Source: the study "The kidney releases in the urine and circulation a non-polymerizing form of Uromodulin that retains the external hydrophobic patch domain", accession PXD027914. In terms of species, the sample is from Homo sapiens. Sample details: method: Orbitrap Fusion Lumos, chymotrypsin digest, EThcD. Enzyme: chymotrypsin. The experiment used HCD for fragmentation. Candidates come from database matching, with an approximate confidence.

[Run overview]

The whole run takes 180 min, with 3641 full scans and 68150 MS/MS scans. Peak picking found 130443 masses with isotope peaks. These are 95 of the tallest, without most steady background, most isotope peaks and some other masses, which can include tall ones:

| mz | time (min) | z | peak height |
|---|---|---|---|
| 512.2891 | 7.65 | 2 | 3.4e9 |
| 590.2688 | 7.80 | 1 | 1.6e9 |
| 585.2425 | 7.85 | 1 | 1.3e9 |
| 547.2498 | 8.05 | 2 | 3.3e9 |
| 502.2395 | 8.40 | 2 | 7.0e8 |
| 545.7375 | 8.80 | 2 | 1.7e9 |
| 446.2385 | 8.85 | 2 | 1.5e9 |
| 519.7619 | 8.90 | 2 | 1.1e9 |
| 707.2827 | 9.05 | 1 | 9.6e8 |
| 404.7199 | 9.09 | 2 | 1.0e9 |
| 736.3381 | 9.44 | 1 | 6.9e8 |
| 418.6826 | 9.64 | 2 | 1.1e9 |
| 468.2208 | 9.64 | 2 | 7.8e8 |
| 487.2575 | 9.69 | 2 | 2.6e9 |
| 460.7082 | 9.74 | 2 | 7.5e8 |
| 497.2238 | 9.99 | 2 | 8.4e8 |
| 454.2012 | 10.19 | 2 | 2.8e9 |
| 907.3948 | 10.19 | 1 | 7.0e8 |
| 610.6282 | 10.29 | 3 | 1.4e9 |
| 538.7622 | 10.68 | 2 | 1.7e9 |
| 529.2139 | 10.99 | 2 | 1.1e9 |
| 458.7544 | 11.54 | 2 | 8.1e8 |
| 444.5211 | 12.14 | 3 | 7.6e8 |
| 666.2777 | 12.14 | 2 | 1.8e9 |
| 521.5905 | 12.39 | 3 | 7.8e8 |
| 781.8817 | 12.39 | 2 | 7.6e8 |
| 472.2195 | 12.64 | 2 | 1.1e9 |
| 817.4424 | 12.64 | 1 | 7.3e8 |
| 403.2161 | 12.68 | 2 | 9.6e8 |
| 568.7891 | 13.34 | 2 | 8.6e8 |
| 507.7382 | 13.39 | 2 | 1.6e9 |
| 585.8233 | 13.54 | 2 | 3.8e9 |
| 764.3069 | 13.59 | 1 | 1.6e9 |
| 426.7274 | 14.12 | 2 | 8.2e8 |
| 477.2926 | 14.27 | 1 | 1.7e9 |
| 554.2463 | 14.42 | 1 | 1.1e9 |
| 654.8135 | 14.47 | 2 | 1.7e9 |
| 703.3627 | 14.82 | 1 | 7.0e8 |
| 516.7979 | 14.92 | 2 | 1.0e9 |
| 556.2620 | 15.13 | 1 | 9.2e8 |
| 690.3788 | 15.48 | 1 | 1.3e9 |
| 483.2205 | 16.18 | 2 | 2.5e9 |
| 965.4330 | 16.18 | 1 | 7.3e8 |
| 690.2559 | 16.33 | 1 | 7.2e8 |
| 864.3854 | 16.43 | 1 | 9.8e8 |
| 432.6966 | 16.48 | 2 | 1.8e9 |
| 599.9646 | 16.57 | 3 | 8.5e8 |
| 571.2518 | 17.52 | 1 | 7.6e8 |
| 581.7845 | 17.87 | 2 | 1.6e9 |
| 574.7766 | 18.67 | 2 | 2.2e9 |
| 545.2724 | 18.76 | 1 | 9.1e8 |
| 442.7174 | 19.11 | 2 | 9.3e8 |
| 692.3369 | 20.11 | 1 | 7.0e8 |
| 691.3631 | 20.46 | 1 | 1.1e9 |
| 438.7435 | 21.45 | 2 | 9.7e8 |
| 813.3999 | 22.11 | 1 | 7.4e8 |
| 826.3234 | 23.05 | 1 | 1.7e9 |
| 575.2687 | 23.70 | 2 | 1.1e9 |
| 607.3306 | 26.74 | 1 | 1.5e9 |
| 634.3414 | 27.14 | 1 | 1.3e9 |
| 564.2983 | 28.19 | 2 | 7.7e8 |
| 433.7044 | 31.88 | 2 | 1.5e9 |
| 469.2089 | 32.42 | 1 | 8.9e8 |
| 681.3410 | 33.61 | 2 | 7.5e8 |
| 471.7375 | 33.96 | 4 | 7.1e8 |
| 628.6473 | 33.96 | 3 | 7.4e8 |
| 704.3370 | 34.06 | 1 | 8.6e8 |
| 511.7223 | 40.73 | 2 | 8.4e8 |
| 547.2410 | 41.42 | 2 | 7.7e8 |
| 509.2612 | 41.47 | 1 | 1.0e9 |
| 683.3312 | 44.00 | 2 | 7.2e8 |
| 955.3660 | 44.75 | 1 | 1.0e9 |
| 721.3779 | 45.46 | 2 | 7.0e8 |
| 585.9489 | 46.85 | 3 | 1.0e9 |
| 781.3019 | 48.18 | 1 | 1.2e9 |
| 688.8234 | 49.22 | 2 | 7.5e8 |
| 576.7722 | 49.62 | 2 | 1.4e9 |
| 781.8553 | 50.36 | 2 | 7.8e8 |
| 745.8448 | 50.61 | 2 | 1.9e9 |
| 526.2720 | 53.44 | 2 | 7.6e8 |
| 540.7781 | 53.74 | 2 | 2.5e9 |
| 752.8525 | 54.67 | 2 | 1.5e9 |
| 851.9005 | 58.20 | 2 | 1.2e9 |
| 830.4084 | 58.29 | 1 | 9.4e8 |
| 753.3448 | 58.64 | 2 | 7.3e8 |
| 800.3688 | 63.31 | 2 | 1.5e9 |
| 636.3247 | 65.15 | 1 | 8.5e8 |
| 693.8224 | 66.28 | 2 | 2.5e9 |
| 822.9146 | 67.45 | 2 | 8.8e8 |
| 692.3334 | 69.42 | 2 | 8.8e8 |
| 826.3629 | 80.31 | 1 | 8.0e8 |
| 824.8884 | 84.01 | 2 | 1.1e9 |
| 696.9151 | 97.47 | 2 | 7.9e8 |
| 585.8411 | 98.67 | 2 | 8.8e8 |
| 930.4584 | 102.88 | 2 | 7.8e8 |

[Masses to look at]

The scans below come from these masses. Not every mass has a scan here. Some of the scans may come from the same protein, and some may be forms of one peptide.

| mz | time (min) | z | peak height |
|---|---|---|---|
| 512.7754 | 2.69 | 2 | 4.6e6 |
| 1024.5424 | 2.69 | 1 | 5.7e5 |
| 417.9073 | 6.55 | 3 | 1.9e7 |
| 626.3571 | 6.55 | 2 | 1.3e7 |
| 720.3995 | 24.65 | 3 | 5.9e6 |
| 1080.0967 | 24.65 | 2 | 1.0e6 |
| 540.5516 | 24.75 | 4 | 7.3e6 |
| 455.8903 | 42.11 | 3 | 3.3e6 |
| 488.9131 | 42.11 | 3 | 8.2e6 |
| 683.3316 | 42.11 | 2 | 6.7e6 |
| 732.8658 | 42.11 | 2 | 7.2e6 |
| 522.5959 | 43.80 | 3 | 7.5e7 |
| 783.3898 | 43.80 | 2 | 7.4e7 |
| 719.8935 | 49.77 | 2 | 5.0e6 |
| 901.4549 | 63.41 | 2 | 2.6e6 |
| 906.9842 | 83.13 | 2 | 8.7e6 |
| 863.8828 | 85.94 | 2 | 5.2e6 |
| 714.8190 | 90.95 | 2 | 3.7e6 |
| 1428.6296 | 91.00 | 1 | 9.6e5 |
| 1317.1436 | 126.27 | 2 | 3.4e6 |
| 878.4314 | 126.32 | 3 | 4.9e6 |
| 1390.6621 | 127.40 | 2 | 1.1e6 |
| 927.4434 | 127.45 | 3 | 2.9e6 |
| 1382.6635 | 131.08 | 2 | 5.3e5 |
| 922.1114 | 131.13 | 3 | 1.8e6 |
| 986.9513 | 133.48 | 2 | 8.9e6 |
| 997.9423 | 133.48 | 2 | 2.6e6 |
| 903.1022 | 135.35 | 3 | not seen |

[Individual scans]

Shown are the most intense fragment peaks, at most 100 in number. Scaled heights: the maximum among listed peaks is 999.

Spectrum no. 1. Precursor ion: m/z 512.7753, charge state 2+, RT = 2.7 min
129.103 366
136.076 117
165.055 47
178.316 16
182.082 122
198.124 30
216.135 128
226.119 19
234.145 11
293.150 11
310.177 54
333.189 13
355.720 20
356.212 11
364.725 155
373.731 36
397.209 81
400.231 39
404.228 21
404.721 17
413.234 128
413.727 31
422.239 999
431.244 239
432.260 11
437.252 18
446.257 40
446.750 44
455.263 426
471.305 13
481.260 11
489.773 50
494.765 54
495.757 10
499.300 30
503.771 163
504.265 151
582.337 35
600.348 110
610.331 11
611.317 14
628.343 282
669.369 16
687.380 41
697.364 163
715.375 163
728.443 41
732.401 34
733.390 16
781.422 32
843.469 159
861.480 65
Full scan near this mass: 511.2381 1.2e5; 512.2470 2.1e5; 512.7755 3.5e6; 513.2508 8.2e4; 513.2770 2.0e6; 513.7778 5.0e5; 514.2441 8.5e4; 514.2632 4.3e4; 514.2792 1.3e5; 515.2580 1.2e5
First choice: DKRVESKY
Probability correct: 99%
Protein: Immunoglobulin heavy constant gamma 4 (IGHG4, P01861)
Fragment ions:
mz,ion
422.239,b7^2+
455.263,y7^2+
628.343,b5
503.771,parent-18^2+
697.364,b6-18
715.375,b6
843.469,b7
504.265,parent-17^2+
216.135,a2
413.234,b7-18^2+
182.082,y1
136.076,Imm-Y
600.348,a5
397.209,y3
310.177,y2
446.750,y7-17^2+
687.380,a6
446.257,y7-18^2+
400.231,b3
781.422,y6
413.727,b7-17^2+
499.300,b4
226.119,b2-18
611.317,b5-17
471.305,a4
610.331,b5-18
293.150,y2-17

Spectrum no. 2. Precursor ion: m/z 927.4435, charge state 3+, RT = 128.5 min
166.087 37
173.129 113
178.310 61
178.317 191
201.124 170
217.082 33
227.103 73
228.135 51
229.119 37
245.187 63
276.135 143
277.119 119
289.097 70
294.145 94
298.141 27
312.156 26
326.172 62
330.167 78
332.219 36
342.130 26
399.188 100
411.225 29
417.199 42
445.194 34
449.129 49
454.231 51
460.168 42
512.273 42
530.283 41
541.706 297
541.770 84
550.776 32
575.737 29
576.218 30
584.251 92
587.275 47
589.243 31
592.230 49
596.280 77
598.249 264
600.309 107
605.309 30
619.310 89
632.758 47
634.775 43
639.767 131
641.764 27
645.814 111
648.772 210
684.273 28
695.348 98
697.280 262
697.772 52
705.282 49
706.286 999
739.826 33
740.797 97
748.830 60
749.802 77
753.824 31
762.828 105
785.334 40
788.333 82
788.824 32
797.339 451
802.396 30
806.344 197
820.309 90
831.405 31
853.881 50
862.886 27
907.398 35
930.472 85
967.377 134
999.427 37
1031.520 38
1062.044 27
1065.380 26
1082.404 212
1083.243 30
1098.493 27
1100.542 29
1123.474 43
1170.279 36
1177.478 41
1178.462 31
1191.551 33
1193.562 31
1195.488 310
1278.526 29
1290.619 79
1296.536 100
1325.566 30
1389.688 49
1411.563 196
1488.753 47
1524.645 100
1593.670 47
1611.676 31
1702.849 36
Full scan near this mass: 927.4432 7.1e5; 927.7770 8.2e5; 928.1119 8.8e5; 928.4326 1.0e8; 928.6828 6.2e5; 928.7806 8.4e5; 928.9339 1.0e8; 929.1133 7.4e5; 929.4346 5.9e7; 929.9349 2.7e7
First choice: M[+15.9949]ISRTPEVTC[+57.0215]VVVDVSQEDPEVQF
Probability correct: 90%
Protein: Immunoglobulin heavy constant gamma 4 (IGHG4, P01861)
Fragment ions:
mz,ion
276.135,y2-18
277.119,y2-17
645.814,b11^2+
695.348,b12^2+
294.145,y2
619.310,y5
930.472,b8
1290.619,b11
596.280,b10^2+
1389.688,b12
1488.753,b13
587.275,b10-18^2+
1031.520,b9
166.087,y1
1702.849,b15
1191.551,b10
831.405,b7
605.309,b5
802.396,b14^2+

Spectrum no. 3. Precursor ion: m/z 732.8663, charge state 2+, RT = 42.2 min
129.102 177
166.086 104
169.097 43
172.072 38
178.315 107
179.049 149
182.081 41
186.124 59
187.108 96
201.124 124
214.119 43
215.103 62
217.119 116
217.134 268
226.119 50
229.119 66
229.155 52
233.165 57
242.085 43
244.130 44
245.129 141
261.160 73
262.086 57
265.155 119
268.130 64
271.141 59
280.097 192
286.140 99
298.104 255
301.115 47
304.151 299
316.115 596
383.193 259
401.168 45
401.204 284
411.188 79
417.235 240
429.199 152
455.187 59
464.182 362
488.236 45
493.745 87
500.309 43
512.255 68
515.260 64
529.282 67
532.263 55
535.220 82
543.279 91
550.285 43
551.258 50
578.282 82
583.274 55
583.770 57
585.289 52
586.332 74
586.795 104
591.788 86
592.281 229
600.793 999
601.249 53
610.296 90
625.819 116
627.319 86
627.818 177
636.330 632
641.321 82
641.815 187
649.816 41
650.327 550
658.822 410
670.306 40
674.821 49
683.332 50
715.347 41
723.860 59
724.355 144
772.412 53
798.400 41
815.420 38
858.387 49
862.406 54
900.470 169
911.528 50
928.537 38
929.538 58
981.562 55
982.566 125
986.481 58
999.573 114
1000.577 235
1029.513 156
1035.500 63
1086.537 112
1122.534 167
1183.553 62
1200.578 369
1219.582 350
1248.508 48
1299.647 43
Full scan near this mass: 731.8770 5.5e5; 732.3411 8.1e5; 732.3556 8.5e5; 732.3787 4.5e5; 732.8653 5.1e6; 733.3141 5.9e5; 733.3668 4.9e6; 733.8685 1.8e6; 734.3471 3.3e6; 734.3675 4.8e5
First choice: VDKSRWQEGNVF
Probability correct: 99%
Protein: Immunoglobulin heavy constant gamma 4 (IGHG4, P01861)
Fragment ions:
mz,ion
600.793,b10^2+
650.327,b11^2+
1200.578,b10
592.281,b10-17^2+
641.815,b11-17^2+
900.470,b7
1122.534,y9
1029.513,b8
724.355,parent-17^2+
265.155,y2
625.819,y10^2+
1086.537,b9
166.086,y1
187.108,a2
591.788,b10-18^2+
641.321,b11-18^2+
586.332,b5
515.260,b8^2+
1035.500,y8
1183.553,b10-17
215.103,b2
271.141,internal-GNV
723.860,parent-18^2+
772.412,b6
683.332,y11^2+
674.821,y11-17^2+
301.115,internal-EGN
1299.647,b11

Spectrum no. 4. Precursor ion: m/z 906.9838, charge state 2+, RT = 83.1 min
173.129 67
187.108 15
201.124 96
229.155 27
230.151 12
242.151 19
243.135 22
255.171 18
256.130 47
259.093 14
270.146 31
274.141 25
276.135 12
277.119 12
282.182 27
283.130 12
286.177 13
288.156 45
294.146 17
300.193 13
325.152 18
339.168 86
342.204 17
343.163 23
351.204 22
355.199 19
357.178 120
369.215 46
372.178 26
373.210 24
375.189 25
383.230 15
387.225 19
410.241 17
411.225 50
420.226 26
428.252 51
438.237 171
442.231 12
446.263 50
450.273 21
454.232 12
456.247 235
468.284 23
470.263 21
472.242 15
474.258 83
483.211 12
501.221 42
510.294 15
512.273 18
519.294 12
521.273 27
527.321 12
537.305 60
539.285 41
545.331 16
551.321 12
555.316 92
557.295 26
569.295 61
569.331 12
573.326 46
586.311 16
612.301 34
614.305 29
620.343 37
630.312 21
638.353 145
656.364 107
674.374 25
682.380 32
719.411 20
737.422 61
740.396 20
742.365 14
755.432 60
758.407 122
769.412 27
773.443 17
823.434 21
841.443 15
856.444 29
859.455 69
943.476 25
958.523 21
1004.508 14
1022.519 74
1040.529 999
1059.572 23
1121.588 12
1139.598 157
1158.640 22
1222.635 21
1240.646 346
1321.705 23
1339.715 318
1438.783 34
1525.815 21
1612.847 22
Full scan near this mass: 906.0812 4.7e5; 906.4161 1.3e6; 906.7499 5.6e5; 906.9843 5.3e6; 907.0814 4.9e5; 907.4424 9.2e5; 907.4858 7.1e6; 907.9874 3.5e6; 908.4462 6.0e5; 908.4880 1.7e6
First choice: SLSSVVTVPSSSLGTKTY
Probability correct: 99%
Protein: Immunoglobulin heavy constant gamma 4 (IGHG4, P01861)
Fragment ions:
mz,ion
1040.529,y10
1240.646,y12
1339.715,y13
456.247,b5-18
1139.598,y11
357.178,b4-18
656.364,b7-18
201.124,b2
555.316,b6-18
474.258,b5
1022.519,y10-18
173.129,a2
569.295,y5
755.432,b8-18
446.263,a5
411.225,y3
256.130,internal-SSV-18
573.326,b6
288.156,b3
1438.783,y14
682.380,y6
270.146,b3-18
856.444,y8
769.412,y7
282.182,internal-VVT-18
375.189,b4
274.141,internal-SSV
674.374,b7
943.476,y9
373.210,internal-SSVV
1321.705,y13-18
1612.847,y16
1222.635,y12-18
1525.815,y15
387.225,internal-LSSV
512.273,y4
773.443,b8
545.331,a6
472.242,y9^2+
187.108,internal-SV
286.177,internal-SVV
300.193,internal-VVT
230.151,internal-TK
283.130,y2
1121.588,y11-18

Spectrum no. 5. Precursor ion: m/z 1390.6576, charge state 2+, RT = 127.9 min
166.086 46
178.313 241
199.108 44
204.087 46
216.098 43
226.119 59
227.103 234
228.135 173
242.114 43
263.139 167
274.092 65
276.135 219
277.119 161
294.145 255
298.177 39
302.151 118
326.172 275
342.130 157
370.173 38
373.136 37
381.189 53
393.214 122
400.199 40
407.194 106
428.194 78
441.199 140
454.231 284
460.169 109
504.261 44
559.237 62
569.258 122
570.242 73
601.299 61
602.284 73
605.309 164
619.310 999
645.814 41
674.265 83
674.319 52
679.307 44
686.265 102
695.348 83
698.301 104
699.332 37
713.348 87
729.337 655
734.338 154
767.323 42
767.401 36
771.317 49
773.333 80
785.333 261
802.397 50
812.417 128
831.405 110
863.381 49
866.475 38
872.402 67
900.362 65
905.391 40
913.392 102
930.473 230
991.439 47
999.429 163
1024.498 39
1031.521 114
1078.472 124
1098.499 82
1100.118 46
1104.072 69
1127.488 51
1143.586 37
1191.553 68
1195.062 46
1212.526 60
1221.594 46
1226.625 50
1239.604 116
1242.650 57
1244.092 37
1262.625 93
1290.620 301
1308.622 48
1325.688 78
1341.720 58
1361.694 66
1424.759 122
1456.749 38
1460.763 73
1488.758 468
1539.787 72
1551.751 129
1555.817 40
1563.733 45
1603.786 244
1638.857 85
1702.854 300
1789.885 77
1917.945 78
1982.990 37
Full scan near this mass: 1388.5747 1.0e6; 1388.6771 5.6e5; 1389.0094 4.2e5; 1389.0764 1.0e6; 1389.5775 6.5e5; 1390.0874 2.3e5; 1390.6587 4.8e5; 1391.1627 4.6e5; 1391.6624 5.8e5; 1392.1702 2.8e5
The same neutral mass as scan 2, in a different charge state. Shared peaks include scan 2's b11, b12^2+, b13, b14^2+, b15, y1, y2 and y5.
First choice: M[+15.9949]ISRTPEVTC[+57.0215]VVVDVSQEDPEVQF
Probability correct: 99%
Protein: Immunoglobulin heavy constant gamma 4 (IGHG4, P01861)
Fragment ions:
mz,ion
619.310,y5
1488.758,b13
1290.620,b11
1702.854,b15
454.231,internal-PEVQ
326.172,internal-PEV
294.145,y2
1603.786,b14
930.473,b8
276.135,y2-18
605.309,b5
277.119,y2-17
342.130,internal-EDP
734.338,y6
441.199,internal-DPEV
1078.472,y9
393.214,y3
1424.759,b13-64
1031.521,b9
831.405,b7
460.169,internal-SQED
1262.625,a11
1638.857,b15-64
695.348,b12^2+
1917.945,b17
1325.688,b12-64
1789.885,b16
602.284,y5-17
1460.763,a13
1539.787,b14-64
1191.553,b10
601.299,y5-18
802.397,b14^2+
1226.625,b11-64
863.381,y7
1308.622,y23-17^2+
991.439,y8
166.086,y1
504.261,b4
866.475,b8-64
373.136,internal-QED
1982.990,b18-64
1244.092,b22^2+
767.401,b7-64

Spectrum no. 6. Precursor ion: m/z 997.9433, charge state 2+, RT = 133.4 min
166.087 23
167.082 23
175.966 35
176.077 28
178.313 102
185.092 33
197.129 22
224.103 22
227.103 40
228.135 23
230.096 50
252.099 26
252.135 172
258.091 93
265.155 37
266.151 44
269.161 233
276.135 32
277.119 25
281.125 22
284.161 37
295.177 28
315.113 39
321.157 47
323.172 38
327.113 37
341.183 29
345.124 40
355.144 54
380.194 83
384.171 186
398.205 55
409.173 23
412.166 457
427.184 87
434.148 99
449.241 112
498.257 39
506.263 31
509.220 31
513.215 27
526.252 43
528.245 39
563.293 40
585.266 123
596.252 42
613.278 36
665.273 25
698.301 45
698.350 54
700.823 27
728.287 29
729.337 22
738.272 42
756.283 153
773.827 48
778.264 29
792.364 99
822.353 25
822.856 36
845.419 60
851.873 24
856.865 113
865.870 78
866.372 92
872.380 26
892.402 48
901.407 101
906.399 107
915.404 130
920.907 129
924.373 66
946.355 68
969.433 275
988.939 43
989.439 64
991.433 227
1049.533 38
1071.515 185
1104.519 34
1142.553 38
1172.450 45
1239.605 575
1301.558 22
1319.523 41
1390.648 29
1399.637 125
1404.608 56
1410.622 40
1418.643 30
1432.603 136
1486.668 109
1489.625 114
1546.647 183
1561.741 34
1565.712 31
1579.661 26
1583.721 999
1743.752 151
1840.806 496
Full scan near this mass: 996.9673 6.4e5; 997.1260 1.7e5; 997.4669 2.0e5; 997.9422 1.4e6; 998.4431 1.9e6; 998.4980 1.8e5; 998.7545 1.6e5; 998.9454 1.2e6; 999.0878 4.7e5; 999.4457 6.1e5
First choice: GPPC[+57.0215]PSC[+57.0215]PAPEFLGGPSVF + a sodium ion in place of a proton (+21.982 Da) (site open)
Probability correct: 90%
Protein: Immunoglobulin heavy constant gamma 4 (IGHG4, P01861)
Fragment ions:
mz,ion
1583.721,y15
1239.605,y12
1840.806,y17
412.166,b4
384.171,a4
1071.515,y10
1546.647,b15
252.135,b3
756.283,b7
1743.752,y16
1432.603,b13
1399.637,y13
1489.625,b14
449.241,y4
1486.668,y14
258.091,internal-PC[+57.0215]
924.373,b9
989.439,parent-17^2+
1404.608,a13
355.144,internal-PPC[+57.0215]
230.096,internal-PC[+57.0215]-28
1172.450,b11
266.151,internal-PAP
988.939,parent-18^2+
596.252,b6
738.272,b7-18
1319.523,b12
345.124,internal-C[+57.0215]PS
1142.553,y11
284.161,internal-PSV
265.155,y2
327.113,internal-C[+57.0215]PS-18
185.092,internal-PS
1565.712,y15-18
509.220,b5
506.263,y5
341.183,internal-GPSV
728.287,a7
513.215,internal-PSC[+57.0215]PA
167.082,internal-PS-18
228.135,internal-LGG
166.087,y1

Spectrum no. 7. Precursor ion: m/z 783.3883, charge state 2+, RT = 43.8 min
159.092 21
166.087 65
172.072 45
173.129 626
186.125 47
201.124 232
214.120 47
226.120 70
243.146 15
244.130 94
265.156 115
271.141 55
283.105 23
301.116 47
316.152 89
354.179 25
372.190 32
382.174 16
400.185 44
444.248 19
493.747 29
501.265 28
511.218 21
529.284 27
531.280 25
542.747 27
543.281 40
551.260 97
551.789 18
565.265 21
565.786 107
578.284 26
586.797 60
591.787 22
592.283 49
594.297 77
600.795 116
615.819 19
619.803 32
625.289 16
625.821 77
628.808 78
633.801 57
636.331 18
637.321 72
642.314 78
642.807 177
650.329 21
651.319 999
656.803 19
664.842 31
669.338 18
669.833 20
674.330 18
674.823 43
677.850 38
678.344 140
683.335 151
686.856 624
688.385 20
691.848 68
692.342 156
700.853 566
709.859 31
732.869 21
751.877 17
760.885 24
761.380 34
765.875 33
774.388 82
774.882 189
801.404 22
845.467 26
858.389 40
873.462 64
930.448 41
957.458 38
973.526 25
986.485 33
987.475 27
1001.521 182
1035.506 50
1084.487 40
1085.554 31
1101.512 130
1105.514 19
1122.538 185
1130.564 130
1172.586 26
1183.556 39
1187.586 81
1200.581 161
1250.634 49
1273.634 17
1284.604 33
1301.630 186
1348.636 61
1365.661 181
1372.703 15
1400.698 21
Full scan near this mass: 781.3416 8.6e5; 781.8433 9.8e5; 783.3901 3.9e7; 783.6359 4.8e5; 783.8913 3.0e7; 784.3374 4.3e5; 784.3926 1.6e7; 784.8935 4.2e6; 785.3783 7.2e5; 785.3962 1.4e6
Against scan 3, this peptide measures about 101.04 Da heavier. Shared peaks include that scan's y1, y2, y8, y9, y10^2+ and y11^2+. Moved by the same mass, divided by the ion's charge: scan 3's b2 to 316.152 (b3 here), b6 to 873.462 (b7 here), b7 to 1001.521 (b8 here), b8 to 1130.564 (b9 here), b8^2+ to 565.786 (b9^2+ here).
First choice: TVDKSRWQEGNVF
Probability correct: 99%
Protein: Immunoglobulin heavy constant gamma 4 (IGHG4, P01861)
Fragment ions:
mz,ion
651.319,b11^2+
173.129,a2
700.853,b12^2+
201.124,b2
774.882,parent-17^2+
1301.630,b11
1122.538,y9
1001.521,b8
1365.661,y11
642.807,b11-17^2+
692.342,b12-17^2+
683.335,y11^2+
1130.564,b9
265.156,y2
565.786,b9^2+
244.130,internal-DK
316.152,b3
774.388,parent-18^2+
1187.586,b10
642.314,b11-18^2+
594.297,b10^2+
625.821,y10^2+
691.848,b12-18^2+
166.087,y1
873.462,b7
1348.636,y11-17
271.141,internal-GNV
1035.506,y8
1250.634,y10
301.116,internal-EGN
186.125,internal-NV-28
214.120,internal-NV
172.072,internal-GN
400.185,internal-EGNV
674.823,y11-17^2+
1284.604,b11-17
501.265,b8^2+
845.467,a7
973.526,a8
531.280,b5
283.105,internal-EGN-18
1400.698,b12
565.265,y5
159.092,Imm-W
732.869,y12^2+
1105.514,y9-17
444.248,b4
674.330,y11-18^2+
1273.634,a11
1372.703,a12

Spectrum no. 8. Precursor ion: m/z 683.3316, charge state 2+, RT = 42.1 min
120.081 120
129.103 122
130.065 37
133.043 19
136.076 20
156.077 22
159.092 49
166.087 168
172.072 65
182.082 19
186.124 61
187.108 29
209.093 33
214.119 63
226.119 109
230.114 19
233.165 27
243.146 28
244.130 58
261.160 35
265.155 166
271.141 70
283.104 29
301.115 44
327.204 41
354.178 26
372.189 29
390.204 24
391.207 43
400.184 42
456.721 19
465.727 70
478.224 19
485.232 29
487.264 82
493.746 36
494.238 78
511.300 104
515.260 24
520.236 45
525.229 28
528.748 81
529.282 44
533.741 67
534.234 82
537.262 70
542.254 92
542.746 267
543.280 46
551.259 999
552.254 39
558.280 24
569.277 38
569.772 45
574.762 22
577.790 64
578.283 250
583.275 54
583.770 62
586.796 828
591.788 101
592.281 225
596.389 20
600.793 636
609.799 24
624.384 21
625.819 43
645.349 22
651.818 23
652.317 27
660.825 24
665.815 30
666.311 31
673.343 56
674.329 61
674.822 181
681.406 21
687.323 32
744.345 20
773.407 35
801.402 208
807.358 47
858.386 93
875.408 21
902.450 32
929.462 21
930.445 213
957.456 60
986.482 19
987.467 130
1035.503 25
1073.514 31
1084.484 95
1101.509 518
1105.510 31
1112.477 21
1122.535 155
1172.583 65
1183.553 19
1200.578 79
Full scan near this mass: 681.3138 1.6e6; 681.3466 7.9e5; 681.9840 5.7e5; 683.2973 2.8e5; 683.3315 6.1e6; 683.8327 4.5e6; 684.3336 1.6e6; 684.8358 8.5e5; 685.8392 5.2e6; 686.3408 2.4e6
Compared with scan 3, the neutral mass is about 99.07 Da lighter. The two peak together, so the shorter may have broken off the longer in the ion source. The peaks in common include scan 3's y1, y2, y8, y9 and y10^2+. Moved by the same mass, divided by the ion's charge: scan 3's b5 to 487.264 (b4 here), b6 to 673.343 (b5 here), b7 to 801.402 (b6 here), b8 to 930.445 (b7 here), b8^2+ to 465.727 (b7^2+ here).
First choice: DKSRWQEGNVF
Probability correct: 99%
Protein: Immunoglobulin heavy constant gamma 4 (IGHG4, P01861)
Fragment ions:
mz,ion
551.259,b9^2+
600.793,b10^2+
1101.509,b9
542.746,b9-17^2+
592.281,b10-17^2+
930.445,b7
801.402,b6
674.822,parent-17^2+
166.087,y1
265.155,y2
1122.535,y9
987.467,b8
120.081,Imm-F
226.119,b2-18
591.788,b10-18^2+
1084.484,b9-17
542.254,b9-18^2+
487.264,b4
1200.578,b10
494.238,b8^2+
465.727,b7^2+
271.141,internal-GNV
172.072,internal-GN
1172.583,a10
214.119,internal-NV
186.124,internal-NV-28
674.329,parent-18^2+
244.130,b2
673.343,b5
159.092,Imm-W
301.115,internal-EGN
625.819,y10^2+
400.184,internal-EGNV
773.407,a6
902.450,a7
1105.510,y9-17
1073.514,a9
485.232,b8-18^2+
283.104,internal-EGN-18
1035.503,y8
558.280,internal-SRWQ
645.349,a5
456.721,b7-18^2+
1183.553,b10-17

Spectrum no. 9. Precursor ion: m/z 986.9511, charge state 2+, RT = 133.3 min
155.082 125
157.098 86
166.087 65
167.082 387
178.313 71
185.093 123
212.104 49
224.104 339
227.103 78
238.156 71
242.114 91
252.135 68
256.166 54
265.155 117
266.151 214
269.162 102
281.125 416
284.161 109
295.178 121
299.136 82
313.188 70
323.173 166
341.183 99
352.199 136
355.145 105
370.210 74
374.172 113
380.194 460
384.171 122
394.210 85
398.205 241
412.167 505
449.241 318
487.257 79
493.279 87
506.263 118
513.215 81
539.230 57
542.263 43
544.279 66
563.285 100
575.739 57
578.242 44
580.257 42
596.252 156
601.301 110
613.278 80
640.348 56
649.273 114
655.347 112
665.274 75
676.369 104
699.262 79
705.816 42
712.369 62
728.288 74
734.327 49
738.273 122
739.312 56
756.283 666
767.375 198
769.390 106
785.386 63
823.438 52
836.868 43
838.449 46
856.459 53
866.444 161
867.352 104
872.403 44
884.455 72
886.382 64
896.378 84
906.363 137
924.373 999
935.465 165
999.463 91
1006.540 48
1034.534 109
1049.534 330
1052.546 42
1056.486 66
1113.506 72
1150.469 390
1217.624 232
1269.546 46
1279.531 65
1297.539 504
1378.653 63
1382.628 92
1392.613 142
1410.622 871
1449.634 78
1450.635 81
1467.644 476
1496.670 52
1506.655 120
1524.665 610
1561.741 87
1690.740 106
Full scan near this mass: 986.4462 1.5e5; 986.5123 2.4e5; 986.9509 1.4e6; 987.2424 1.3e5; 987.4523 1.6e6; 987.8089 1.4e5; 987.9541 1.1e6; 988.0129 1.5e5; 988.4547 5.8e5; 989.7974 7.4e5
Compared with scan 6, this peptide measures about 21.98 Da lighter. Recurring here: scan 6's b4, b6, b7, b9, y1, y2, y4 and y5. Shifted by that mass: scan 6's b11 to 1150.469, b12 to 1297.539, b13 to 1410.622, b14 to 1467.644, b15 to 1524.665.
First choice: GPPC[+57.0215]PSC[+57.0215]PAPEFLGGPSVF
Probability correct: 95%
Competing matches: PGPC[+57.0215]PSC[+57.0215]PAPEFLGGPSVF (5%)
The peaks leave doubt about the order of one residue pair.
Protein: Immunoglobulin heavy constant gamma 4 (IGHG4, P01861)
Fragment ions for the first candidate:
mz,ion
924.373,b9
1410.622,b13
756.283,b7
1524.665,b15
412.167,b4
1297.539,b12
1467.644,b14
1150.469,b11
167.082,internal-PS-18
224.104,internal-GPS-18
1049.534,y10
449.241,y4
1217.624,y12
266.151,internal-PAP
596.252,b6
1392.613,b13-18
906.363,b9-18
155.082,b2
185.093,internal-PS
384.171,a4
738.273,b7-18
1506.655,b15-18
506.263,y5
265.155,y2
374.172,internal-PEF
655.347,internal-PAPEFL
601.301,internal-PEFLGG
284.161,internal-PSV
1690.740,b17-18
355.145,internal-PPC[+57.0215]
676.369,y7
563.285,y6
341.183,internal-GPSV
1382.628,a13
242.114,internal-GPS
1561.741,y15
157.098,internal-PS-28
896.378,a9
299.136,internal-GGPS
1450.635,b14-18 isotope
513.215,internal-PSC[+57.0215]PA
487.257,internal-PEFL
699.262,internal-PPC[+57.0215]PSC[+57.0215]
1449.634,b14-18
227.103,internal-PE
728.288,a7
252.135,b3
544.279,internal-PEFLG
166.087,y1
1279.531,b12-18
539.230,internal-PPC[+57.0215]PS
1496.670,a15
823.438,y8
212.104,internal-GGP
1269.546,a12
578.242,b6-18
542.263,internal-PAPEF

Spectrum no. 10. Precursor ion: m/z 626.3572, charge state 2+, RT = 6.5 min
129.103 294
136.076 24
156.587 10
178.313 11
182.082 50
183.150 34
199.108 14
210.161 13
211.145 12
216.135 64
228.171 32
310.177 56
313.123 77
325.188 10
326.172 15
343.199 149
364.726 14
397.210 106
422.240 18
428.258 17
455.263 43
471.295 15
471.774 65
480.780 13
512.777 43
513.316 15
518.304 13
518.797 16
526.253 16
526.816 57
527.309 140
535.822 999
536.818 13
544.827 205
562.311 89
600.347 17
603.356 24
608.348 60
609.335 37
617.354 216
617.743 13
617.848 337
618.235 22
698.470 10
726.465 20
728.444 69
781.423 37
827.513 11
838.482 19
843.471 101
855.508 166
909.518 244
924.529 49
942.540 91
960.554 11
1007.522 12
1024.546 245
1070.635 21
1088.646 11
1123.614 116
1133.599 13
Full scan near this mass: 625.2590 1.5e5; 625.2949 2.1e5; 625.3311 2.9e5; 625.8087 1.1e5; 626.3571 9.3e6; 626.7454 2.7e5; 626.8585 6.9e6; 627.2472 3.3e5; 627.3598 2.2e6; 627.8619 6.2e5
Against scan 1, this peptide measures about 227.16 Da heavier. The peaks in common include that scan's y1, y2, y3, y6 and y7^2+. Moved by the same mass, divided by the ion's charge: scan 1's b4 to 726.465 (b6 here), b5 to 855.508 (b7 here), b6 to 942.540 (b8 here), b7 to 1070.635 (b9 here), b7^2+ to 535.822 (b9^2+ here).
First choice: KVDKRVESKY
Probability correct: 99%
Protein: Immunoglobulin heavy constant gamma 4 (IGHG4, P01861)
Fragment ions:
mz,ion
535.822,b9^2+
617.848,parent-17^2+
1024.546,y8
909.518,y7
617.354,parent-18^2+
855.508,b7
343.199,b3
527.309,b9-17^2+
1123.614,y9
397.210,y3
942.540,b8
562.311,y9^2+
471.774,b8^2+
216.135,internal-SK
526.816,b9-18^2+
310.177,y2
182.082,y1
924.529,b8-18
512.777,y8^2+
455.263,y7^2+
781.423,y6
228.171,b2
136.076,Imm-Y
1070.635,b9
726.465,b6
838.482,b7-17
428.258,b7^2+
526.253,y4
513.316,internal-KRVE
471.295,b4
326.172,b3-17
210.161,b2-18
211.145,b2-17
1007.522,y8-17
827.513,a7
325.188,b3-18
698.470,a6

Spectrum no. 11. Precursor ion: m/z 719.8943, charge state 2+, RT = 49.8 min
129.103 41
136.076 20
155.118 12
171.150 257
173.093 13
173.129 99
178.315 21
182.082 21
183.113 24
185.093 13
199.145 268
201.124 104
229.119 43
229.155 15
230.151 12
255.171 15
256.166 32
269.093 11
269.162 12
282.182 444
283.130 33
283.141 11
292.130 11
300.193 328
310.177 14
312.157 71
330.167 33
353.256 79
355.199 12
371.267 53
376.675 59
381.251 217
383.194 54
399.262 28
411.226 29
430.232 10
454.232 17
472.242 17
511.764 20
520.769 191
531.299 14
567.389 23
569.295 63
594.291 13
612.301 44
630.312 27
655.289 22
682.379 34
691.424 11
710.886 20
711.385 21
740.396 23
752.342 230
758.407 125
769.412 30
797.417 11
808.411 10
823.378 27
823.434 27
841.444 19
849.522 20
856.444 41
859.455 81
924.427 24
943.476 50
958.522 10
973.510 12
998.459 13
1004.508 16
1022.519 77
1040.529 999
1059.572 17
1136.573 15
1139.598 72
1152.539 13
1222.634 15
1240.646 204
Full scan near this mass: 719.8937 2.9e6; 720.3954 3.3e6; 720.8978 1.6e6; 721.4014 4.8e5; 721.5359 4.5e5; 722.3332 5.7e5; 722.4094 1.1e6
Compared with scan 4, the neutral mass is about 374.18 Da lighter. Shared peaks include scan 4's y6, y7, y8, y9, y9^2+, y10, y11 and y12. Shifted by that mass: scan 4's b6 to 199.145 (b2 here), b7 to 300.193 (b3 here), b8 to 399.262 (b4 here).
First choice: VVTVPSSSLGTKTY
Probability correct: 99%
Protein: Immunoglobulin heavy constant gamma 4 (IGHG4, P01861)
Fragment ions:
mz,ion
1040.529,y10
282.182,b3-18
300.193,b3
199.145,b2
171.150,a2
381.251,b4-18
1240.646,y12
520.769,y10^2+
201.124,internal-VT
173.129,internal-VT-28
1022.519,y10-18
1139.598,y11
569.295,y5
371.267,a4
943.476,y9
856.444,y8
682.379,y6
283.130,y2
769.412,y7
411.226,y3
399.262,b4
183.113,internal-VT-18
182.082,y1
711.385,parent-17^2+
136.076,Imm-Y
710.886,parent-18^2+
511.764,y10-18^2+
472.242,y9^2+
1222.634,y12-18
185.093,internal-PS
230.151,internal-TK

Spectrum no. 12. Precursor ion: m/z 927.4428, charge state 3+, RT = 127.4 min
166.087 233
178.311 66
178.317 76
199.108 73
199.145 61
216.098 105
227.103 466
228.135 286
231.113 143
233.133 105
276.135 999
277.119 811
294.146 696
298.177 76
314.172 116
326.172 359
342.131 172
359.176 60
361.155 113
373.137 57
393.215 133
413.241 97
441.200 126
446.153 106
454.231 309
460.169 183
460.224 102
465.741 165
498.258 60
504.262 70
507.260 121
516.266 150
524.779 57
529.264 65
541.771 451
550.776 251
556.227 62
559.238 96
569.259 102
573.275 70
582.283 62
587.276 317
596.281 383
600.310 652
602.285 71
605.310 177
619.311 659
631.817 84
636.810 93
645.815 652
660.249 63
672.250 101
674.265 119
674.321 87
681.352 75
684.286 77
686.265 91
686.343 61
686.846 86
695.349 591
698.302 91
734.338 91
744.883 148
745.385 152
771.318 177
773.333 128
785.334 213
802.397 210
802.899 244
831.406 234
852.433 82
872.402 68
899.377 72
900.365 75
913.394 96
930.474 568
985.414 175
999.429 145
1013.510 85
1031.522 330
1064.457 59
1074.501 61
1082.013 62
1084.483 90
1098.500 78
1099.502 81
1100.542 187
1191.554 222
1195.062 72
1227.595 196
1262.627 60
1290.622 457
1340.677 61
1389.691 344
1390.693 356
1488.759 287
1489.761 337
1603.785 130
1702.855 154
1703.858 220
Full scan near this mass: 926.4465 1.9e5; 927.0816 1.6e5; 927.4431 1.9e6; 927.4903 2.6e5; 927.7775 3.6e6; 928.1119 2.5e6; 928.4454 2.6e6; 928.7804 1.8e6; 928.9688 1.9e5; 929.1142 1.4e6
The same precursor as scan 2. Recurring here: scan 2's b12, b12^2+, b13, b14^2+, b15, y1, y2 and y5.
First choice: M[+15.9949]ISRTPEVTC[+57.0215]VVVDVSQEDPEVQF
Probability correct: 99%
Protein: Immunoglobulin heavy constant gamma 4 (IGHG4, P01861)
Fragment ions:
mz,ion
276.135,y2-18
277.119,y2-17
294.146,y2
619.311,y5
645.815,b11^2+
695.349,b12^2+
930.474,b8
227.103,internal-PE
1290.622,b11
596.281,b10^2+
326.172,internal-PEV
1390.693,b12 isotope
1389.691,b12
1489.761,b13 isotope
1031.522,b9
587.276,b10-18^2+
454.231,internal-PEVQ
1488.759,b13
228.135,internal-VQ
802.899,b14^2+ isotope
831.406,b7
166.087,y1
1191.554,b10
1703.858,b15 isotope
802.397,b14^2+
460.169,internal-SQED
605.310,b5
342.131,internal-EDP
465.741,b8^2+
1702.855,b15
745.385,b13^2+ isotope
516.266,b9^2+
744.883,b13^2+
393.215,y3
1603.785,b14
441.200,internal-DPEV
507.260,b9-18^2+
314.172,internal-VVD
361.155,internal-VTC[+57.0215]
233.133,a2
216.098,internal-SQ
460.224,internal-VTC[+57.0215]V
413.241,internal-VVVD
636.810,b11-18^2+
734.338,y6
686.846,b12-18^2+ isotope
1013.510,b9-18
199.108,internal-TP
602.285,y5-17
504.262,b4
686.343,b12-18^2+
199.145,internal-VV
359.176,internal-C[+57.0215]VV
1262.627,a11
373.137,internal-QED

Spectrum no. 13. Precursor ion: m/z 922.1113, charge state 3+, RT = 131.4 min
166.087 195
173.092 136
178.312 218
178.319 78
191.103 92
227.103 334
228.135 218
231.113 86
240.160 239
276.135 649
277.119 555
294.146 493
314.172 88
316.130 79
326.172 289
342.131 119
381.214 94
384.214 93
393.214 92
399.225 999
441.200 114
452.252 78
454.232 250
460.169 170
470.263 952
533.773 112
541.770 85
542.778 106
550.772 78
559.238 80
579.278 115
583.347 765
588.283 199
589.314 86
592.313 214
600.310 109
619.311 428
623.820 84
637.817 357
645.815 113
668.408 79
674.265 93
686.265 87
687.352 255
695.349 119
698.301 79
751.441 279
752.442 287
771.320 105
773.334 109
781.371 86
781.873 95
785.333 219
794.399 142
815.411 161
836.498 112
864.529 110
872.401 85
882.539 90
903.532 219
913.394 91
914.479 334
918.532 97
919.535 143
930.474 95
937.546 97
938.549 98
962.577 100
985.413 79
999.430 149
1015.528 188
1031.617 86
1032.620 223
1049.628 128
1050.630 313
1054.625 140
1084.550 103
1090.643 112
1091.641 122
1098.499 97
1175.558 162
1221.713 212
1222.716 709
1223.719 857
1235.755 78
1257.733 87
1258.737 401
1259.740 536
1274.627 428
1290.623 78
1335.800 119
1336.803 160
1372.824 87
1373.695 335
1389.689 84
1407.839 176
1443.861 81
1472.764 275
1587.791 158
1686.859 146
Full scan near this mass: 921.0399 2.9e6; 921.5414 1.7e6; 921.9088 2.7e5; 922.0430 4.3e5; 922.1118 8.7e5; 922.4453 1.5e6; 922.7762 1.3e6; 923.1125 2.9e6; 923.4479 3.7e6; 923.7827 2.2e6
Relative to scan 5, the neutral mass is about 15.99 Da lighter. Recurring here: that scan's y1, y2, y3 and y5. Moved by the same mass: scan 5's b5 to 589.314, b7 to 815.411, b8 to 914.479, b9 to 1015.528, b10 to 1175.558.
First choice: MISRTPEVTC[+57.0215]VVVDVSQEDPEVQF
Probability correct: 99%
Protein: Immunoglobulin heavy constant gamma 4 (IGHG4, P01861)
Fragment ions:
mz,ion
276.135,y2-18
277.119,y2-17
294.146,y2
1274.627,b11
619.311,y5
637.817,b11^2+
1373.695,b12
914.479,b8
326.172,internal-PEV
1472.764,b13
687.352,b12^2+
454.232,internal-PEVQ
588.283,b10^2+
166.087,y1
1015.528,b9
460.169,internal-SQED
1175.558,b10
815.411,b7
1587.791,b14
1686.859,b15
794.399,b14^2+
342.131,internal-EDP
579.278,b10-18^2+
441.200,internal-DPEV
393.214,y3
314.172,internal-VVD
589.314,b5

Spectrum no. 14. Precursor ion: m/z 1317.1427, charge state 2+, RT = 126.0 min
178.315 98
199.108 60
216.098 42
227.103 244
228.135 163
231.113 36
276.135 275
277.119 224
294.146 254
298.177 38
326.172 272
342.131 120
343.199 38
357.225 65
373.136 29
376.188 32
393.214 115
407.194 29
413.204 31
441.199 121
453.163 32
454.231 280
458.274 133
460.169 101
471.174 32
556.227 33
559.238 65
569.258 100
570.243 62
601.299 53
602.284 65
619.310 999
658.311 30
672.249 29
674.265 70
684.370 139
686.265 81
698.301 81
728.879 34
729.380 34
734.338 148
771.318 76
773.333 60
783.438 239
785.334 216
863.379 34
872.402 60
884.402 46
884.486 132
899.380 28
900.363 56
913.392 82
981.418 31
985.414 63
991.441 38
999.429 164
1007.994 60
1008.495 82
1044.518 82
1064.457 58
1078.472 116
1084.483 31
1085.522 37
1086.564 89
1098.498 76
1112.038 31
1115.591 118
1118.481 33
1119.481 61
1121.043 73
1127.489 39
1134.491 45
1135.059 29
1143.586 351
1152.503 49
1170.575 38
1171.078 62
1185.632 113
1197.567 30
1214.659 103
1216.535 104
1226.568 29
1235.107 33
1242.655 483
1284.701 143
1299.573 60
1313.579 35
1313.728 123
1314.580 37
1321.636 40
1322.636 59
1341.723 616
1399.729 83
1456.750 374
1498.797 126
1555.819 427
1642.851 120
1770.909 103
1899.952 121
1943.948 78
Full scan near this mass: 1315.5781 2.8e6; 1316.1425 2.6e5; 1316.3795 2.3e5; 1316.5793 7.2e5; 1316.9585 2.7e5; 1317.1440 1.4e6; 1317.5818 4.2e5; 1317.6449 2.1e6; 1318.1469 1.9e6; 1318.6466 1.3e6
Against scan 13, the neutral mass is about 131.04 Da lighter. The peaks in common include scan 13's y2, y3 and y5. Moved by the same mass: scan 13's b5 to 458.274 (b4 here), b7 to 684.370 (b6 here), b8 to 783.438 (b7 here), b9 to 884.486 (b8 here), b10 to 1044.518 (b9 here).
First choice: ISRTPEVTC[+57.0215]VVVDVSQEDPEVQF
Probability correct: 99%
Protein: Immunoglobulin heavy constant gamma 4 (IGHG4, P01861)
Fragment ions:
mz,ion
619.310,y5
1341.723,b12
1242.655,b11
1555.819,b14
1456.750,b13
1143.586,b10
454.231,internal-PEVQ
276.135,y2-18
326.172,internal-PEV
294.146,y2
227.103,internal-PE
783.438,b7
277.119,y2-17
228.135,internal-VQ
734.338,y6
684.370,b6
458.274,b4
884.486,b8
1313.728,a12
1899.952,b17
441.199,internal-DPEV
342.131,internal-EDP
1642.851,b15
1115.591,a10
1078.472,y9
393.214,y3
1770.909,b16
1214.659,a11
460.169,internal-SQED
1008.495,b18^2+ isotope
1044.518,b9
1121.043,b20^2+
357.225,b3
602.284,y5-17
1171.078,b21^2+ isotope
1007.994,b18^2+
199.108,internal-TP
601.299,y5-18
216.098,internal-SQ
1170.575,b21^2+
991.441,y8
729.380,b13^2+ isotope
863.379,y7
728.879,b13^2+
376.188,y3-17
471.174,internal-EDPE
1112.038,b20-18^2+
373.136,internal-QED

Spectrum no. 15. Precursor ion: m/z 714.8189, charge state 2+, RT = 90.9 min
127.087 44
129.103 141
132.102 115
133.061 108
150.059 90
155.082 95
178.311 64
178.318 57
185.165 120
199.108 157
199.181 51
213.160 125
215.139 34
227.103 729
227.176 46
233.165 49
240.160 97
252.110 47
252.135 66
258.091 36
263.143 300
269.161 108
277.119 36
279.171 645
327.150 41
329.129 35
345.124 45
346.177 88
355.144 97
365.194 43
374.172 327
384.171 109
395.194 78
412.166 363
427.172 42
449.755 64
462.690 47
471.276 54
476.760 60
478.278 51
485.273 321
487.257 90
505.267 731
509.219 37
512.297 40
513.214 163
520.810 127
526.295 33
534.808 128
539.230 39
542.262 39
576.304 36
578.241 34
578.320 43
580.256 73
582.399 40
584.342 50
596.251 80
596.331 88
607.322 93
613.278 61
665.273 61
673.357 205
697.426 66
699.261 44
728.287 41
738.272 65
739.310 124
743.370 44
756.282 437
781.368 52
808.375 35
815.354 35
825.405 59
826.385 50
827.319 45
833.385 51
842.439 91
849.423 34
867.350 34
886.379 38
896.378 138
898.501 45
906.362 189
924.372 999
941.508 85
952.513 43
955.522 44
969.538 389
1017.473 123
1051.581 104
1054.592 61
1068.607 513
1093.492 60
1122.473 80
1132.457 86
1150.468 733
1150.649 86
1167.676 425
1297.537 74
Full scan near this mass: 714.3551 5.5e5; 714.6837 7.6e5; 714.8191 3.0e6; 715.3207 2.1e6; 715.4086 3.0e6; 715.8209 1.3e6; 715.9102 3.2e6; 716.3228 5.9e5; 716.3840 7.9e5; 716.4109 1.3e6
Relative to scan 9, this peptide measures about 544.26 Da lighter. The peaks in common include scan 9's b2, b3, b4, b6, b7, b9, b11 and b12. Moved by the same mass: that scan's y7 to 132.102 (y1 here), y8 to 279.171 (y2 here), y10 to 505.267 (y4 here), y12 to 673.357 (y6 here), y15 to 1017.473 (y9 here).
First choice: GPPC[+57.0215]PSC[+57.0215]PAPEFL
Probability correct: 99%
Protein: Immunoglobulin heavy constant gamma 4 (IGHG4, P01861)
Fragment ions:
mz,ion
924.372,b9
1150.468,b11
505.267,y4
227.103,internal-PE
279.171,y2
756.282,b7
412.166,b4
374.172,internal-PEF
673.357,y6
906.362,b9-18
513.214,internal-PSC[+57.0215]PA
199.108,internal-PE-28
896.378,a9
1017.473,y9
132.102,y1
384.171,a4
355.144,internal-PPC[+57.0215]
155.082,b2
487.257,y4-18
1132.457,b11-18
596.251,b6
1122.473,a11
395.194,internal-PAPE
1297.537,b12
252.135,b3
738.272,b7-18
833.385,y7
345.124,internal-C[+57.0215]PS
699.261,internal-PPC[+57.0215]PSC[+57.0215]
127.087,a2
728.287,a7
539.230,internal-PPC[+57.0215]PS
542.262,internal-PAPEF
509.219,b5
258.091,internal-PC[+57.0215]
277.119,internal-EF
576.304,y5
329.129,internal-C[+57.0215]PA
578.241,b6-18

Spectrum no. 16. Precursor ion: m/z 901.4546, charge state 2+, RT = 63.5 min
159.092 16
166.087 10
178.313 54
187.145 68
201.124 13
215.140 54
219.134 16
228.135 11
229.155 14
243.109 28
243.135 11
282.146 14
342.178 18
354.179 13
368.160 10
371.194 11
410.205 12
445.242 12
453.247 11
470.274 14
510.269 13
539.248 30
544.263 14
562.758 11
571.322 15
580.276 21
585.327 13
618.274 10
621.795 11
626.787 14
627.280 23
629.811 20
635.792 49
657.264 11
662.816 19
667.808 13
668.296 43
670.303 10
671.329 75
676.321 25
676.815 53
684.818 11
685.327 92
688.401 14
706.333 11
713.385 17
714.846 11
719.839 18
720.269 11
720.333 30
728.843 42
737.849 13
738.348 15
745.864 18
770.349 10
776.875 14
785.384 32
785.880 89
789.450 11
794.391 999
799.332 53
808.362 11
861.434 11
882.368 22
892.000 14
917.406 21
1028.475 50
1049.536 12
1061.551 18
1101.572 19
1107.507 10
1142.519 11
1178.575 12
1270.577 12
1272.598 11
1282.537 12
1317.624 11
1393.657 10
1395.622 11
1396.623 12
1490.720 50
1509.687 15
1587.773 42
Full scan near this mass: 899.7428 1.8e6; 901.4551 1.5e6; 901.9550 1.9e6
First choice: TLPPSQEEMTKNQVSL
Probability correct: 99%
Protein: Immunoglobulin heavy constant gamma 4 (IGHG4, P01861)
Fragment ions:
mz,ion
794.391,y14^2+
785.880,y14-17^2+
187.145,a2
215.140,b2
1490.720,y13
1587.773,y14
785.384,y14-18^2+
539.248,internal-PPSQE
243.109,internal-NQ
745.864,y13^2+
342.178,internal-NQV
219.134,y2
470.274,internal-KNQV
688.401,y6
282.146,internal-PPS
201.124,y2-18
1178.575,y10
1049.536,y9
410.205,internal-PPSQ
789.450,y7
228.135,internal-QV
1393.657,y12

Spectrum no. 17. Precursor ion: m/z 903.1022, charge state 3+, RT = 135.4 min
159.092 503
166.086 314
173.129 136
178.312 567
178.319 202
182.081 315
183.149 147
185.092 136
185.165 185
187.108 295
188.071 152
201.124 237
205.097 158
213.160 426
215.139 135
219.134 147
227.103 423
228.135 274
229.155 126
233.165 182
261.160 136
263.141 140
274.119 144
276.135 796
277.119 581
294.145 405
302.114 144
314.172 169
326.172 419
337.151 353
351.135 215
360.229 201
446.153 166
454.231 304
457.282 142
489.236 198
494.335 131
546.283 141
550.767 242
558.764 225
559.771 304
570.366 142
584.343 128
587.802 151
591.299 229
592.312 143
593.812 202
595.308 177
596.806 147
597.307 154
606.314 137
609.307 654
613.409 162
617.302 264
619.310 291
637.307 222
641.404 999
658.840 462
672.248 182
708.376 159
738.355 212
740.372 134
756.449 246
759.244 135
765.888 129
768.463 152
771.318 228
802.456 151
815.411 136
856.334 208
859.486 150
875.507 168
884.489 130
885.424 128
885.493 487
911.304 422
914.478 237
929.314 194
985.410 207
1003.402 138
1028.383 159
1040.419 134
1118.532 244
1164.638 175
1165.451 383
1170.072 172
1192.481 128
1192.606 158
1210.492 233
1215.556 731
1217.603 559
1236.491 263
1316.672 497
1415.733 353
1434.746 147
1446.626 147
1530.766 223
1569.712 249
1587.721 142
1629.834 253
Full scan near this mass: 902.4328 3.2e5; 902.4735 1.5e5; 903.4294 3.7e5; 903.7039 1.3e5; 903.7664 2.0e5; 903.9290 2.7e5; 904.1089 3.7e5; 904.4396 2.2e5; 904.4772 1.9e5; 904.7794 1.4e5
Compared with scan 13, this peptide measures about 57.03 Da lighter. Recurring here: that scan's b7, b8, y1, y2 and y5. Shifted by that mass, divided by the ion's charge: scan 13's b10 to 1118.532, b10^2+ to 559.771, b11 to 1217.603, b11^2+ to 609.307, b12 to 1316.672.
First choice: MISRTPEVTCVVVDVSQEDPEVQF
Probability correct: 90%
Protein: Immunoglobulin heavy constant gamma 4 (IGHG4, P01861)
Fragment ions:
mz,ion
276.135,y2-18
609.307,b11^2+
277.119,y2-17
1217.603,b11
1316.672,b12
658.840,b12^2+
326.172,internal-PEV
294.145,y2
1415.733,b13
166.086,y1
559.771,b10^2+
454.231,internal-PEVQ
619.310,y5
1629.834,b15
1118.532,b10
550.767,b10-18^2+
914.478,b8
1530.766,b14
314.172,internal-VVD
708.376,b13^2+
815.411,b7
765.888,b14^2+

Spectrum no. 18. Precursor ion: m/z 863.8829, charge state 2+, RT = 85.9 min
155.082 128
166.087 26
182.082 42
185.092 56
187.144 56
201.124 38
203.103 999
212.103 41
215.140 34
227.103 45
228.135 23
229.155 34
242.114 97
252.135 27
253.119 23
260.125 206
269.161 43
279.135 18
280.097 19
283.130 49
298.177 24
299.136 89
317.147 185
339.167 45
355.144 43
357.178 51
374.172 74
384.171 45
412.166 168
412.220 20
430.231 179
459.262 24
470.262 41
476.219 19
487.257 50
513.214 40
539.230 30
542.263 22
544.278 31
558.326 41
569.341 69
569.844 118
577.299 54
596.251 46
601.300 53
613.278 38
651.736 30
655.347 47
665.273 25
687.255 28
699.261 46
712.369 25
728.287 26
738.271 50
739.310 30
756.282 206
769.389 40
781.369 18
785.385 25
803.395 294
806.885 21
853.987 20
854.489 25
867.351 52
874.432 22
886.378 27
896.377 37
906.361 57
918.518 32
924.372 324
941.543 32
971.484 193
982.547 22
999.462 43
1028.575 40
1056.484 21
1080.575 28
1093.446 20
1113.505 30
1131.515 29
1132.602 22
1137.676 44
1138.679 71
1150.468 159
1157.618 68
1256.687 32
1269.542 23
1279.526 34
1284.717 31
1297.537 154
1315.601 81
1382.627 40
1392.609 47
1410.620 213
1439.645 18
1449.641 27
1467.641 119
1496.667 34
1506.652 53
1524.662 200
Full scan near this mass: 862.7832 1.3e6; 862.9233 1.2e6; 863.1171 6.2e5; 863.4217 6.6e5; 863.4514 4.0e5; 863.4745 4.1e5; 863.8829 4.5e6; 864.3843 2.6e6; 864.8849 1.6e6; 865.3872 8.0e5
Against scan 9, the neutral mass is about 246.14 Da lighter. Shared peaks include scan 9's b6, b7, b9, b11, b12, b13, b14 and b15. Moved by the same mass: scan 9's y4 to 203.103 (y2 here), y5 to 260.125 (y3 here), y6 to 317.147 (y4 here), y7 to 430.231 (y5 here), y8 to 577.299 (y6 here).
First choice: GPPC[+57.0215]PSC[+57.0215]PAPEFLGGPS
Probability correct: 99%
Protein: Immunoglobulin heavy constant gamma 4 (IGHG4, P01861)
Fragment ions:
mz,ion
203.103,y2
924.372,b9
803.395,y8
1410.620,b13
260.125,y3
756.282,b7
1524.662,b15
971.484,y10
317.147,y4
430.231,y5
412.166,b4
1150.468,b11
1297.537,b12
155.082,b2
1467.641,b14
242.114,y3-18
299.136,y4-18
1315.601,y13
374.172,internal-PEF
906.361,b9-18
185.092,y2-18
577.299,y6
601.300,internal-PEFLGG
1506.652,b15-18
738.271,b7-18
487.257,internal-PEFL
1392.609,b13-18
655.347,internal-PAPEFL
699.261,internal-PPC[+57.0215]PSC[+57.0215]
596.251,b6
227.103,internal-PE
384.171,a4
355.144,internal-PPC[+57.0215]
212.103,internal-GGP
1382.627,a13
513.214,internal-PSC[+57.0215]PA
896.377,a9
1496.667,a15
1279.526,b12-18
544.278,internal-PEFLG
1113.505,y11-18
539.230,internal-PPC[+57.0215]PS
1131.515,y11
1449.641,b14-18
252.135,b3
728.287,a7
785.385,y8-18
228.135,internal-LGG
1269.542,a12
542.263,internal-PAPEF
874.432,y9
412.220,y5-18
1439.645,a14

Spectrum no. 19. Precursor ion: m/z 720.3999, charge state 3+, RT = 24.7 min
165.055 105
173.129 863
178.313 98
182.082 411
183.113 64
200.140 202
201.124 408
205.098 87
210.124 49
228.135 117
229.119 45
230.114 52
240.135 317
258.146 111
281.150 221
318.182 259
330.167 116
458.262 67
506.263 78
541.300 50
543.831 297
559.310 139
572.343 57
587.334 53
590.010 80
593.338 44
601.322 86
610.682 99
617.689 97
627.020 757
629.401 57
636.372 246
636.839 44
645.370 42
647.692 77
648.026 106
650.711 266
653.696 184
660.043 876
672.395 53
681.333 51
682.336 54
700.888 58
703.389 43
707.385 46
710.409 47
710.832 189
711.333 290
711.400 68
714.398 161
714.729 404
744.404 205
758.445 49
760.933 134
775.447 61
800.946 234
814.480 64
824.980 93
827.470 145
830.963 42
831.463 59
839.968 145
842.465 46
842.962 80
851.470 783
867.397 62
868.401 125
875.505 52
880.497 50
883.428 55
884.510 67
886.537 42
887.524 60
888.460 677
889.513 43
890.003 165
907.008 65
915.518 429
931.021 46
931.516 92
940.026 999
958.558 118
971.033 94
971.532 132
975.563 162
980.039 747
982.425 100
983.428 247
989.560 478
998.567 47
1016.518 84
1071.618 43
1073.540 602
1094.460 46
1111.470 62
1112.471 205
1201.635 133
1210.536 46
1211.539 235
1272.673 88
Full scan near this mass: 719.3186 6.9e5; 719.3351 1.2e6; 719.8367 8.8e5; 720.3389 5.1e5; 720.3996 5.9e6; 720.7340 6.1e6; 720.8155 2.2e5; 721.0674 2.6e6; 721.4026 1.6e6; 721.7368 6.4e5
First choice: SIEKTISKAKGQPREPQVY
Probability correct: 99%
Protein: Immunoglobulin heavy constant gamma 4 (IGHG4, P01861)
Fragment ions:
mz,ion
940.026,b17^2+
173.129,a2
851.470,y15^2+
980.039,y17^2+
888.460,y7
1073.540,y9
989.560,b18^2+
915.518,y16^2+
182.082,y1
201.124,b2
714.729,parent-17^3+
240.135,internal-EK-18
543.831,b10^2+
636.372,b12^2+
800.946,y14^2+
281.150,y2
744.404,y13^2+
200.140,internal-KA
653.696,y17^3+
714.398,parent-18^3+
827.470,b15^2+
559.310,b5
1201.635,y10
971.532,y17-17^2+
958.558,b9
228.135,internal-QV
330.167,b3
258.146,internal-EK
610.682,y16^3+
971.033,y17-18^2+
931.516,b17-17^2+
1272.673,y11
601.322,y10^2+
1016.518,y8
842.962,y15-17^2+
506.263,y4
458.262,b4
907.008,y16-17^2+
183.113,b2-18
887.524,b8
700.888,y12^2+
572.343,b11^2+
672.395,b6
541.300,b5-18
931.021,b17-18^2+
707.385,internal-PREPQV
842.465,y15-18^2+
636.839,y11^2+

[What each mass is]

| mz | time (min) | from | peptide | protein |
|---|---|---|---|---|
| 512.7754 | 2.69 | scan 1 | DKRVESKY | IGHG4 |
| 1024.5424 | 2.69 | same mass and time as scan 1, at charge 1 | DKRVESKY | IGHG4 |
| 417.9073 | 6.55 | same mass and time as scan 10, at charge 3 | KVDKRVESKY | IGHG4 |
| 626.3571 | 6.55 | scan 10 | KVDKRVESKY | IGHG4 |
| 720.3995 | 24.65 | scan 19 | SIEKTISKAKGQPREPQVY | IGHG4 |
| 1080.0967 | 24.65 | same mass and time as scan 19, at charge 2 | SIEKTISKAKGQPREPQVY | IGHG4 |
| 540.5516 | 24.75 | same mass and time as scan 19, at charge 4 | SIEKTISKAKGQPREPQVY | IGHG4 |
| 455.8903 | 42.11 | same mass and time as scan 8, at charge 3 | DKSRWQEGNVF | IGHG4 |
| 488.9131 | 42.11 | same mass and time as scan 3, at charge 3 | VDKSRWQEGNVF | IGHG4 |
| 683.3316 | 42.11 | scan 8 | DKSRWQEGNVF | IGHG4 |
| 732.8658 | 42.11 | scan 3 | VDKSRWQEGNVF | IGHG4 |
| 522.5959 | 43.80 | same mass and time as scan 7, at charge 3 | TVDKSRWQEGNVF | IGHG4 |
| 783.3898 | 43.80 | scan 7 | TVDKSRWQEGNVF | IGHG4 |
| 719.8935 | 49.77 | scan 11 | VVTVPSSSLGTKTY | IGHG4 |
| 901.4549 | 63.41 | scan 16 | TLPPSQEEMTKNQVSL | IGHG4 |
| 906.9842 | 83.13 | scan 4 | SLSSVVTVPSSSLGTKTY | IGHG4 |
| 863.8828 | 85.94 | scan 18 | GPPC[+57.0215]PSC[+57.0215]PAPEFLGGPS | IGHG4 |
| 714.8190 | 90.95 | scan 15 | GPPC[+57.0215]PSC[+57.0215]PAPEFL | IGHG4 |
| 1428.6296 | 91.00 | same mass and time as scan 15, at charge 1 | GPPC[+57.0215]PSC[+57.0215]PAPEFL | IGHG4 |
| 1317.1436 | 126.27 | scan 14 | ISRTPEVTC[+57.0215]VVVDVSQEDPEVQF | IGHG4 |
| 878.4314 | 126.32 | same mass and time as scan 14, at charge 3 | ISRTPEVTC[+57.0215]VVVDVSQEDPEVQF | IGHG4 |
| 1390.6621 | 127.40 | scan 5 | M[+15.9949]ISRTPEVTC[+57.0215]VVVDVSQEDPEVQF | IGHG4 |
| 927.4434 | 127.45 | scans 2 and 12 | M[+15.9949]ISRTPEVTC[+57.0215]VVVDVSQEDPEVQF | IGHG4 |
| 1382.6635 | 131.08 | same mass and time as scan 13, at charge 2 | MISRTPEVTC[+57.0215]VVVDVSQEDPEVQF | IGHG4 |
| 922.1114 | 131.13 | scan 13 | MISRTPEVTC[+57.0215]VVVDVSQEDPEVQF | IGHG4 |
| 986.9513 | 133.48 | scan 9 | GPPC[+57.0215]PSC[+57.0215]PAPEFLGGPSVF | IGHG4 |
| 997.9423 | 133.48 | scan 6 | GPPC[+57.0215]PSC[+57.0215]PAPEFLGGPSVF, carrying a sodium ion in place of a proton (+21.982 Da) at an undetermined site | IGHG4 |
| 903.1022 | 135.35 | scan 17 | MISRTPEVTCVVVDVSQEDPEVQF | IGHG4 |

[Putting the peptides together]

- Scans 1, 2, 3, 4, 5, 6, 7, 8, 9, 10, 11, 12, 13, 14, 15, 16, 17, 18 and 19: 14 peptides of Immunoglobulin heavy constant gamma 4 (IGHG4, P01861). These scans cover residues 64-81, 93-121, 132-155, 211-245 and 291-303 of its 396 residues.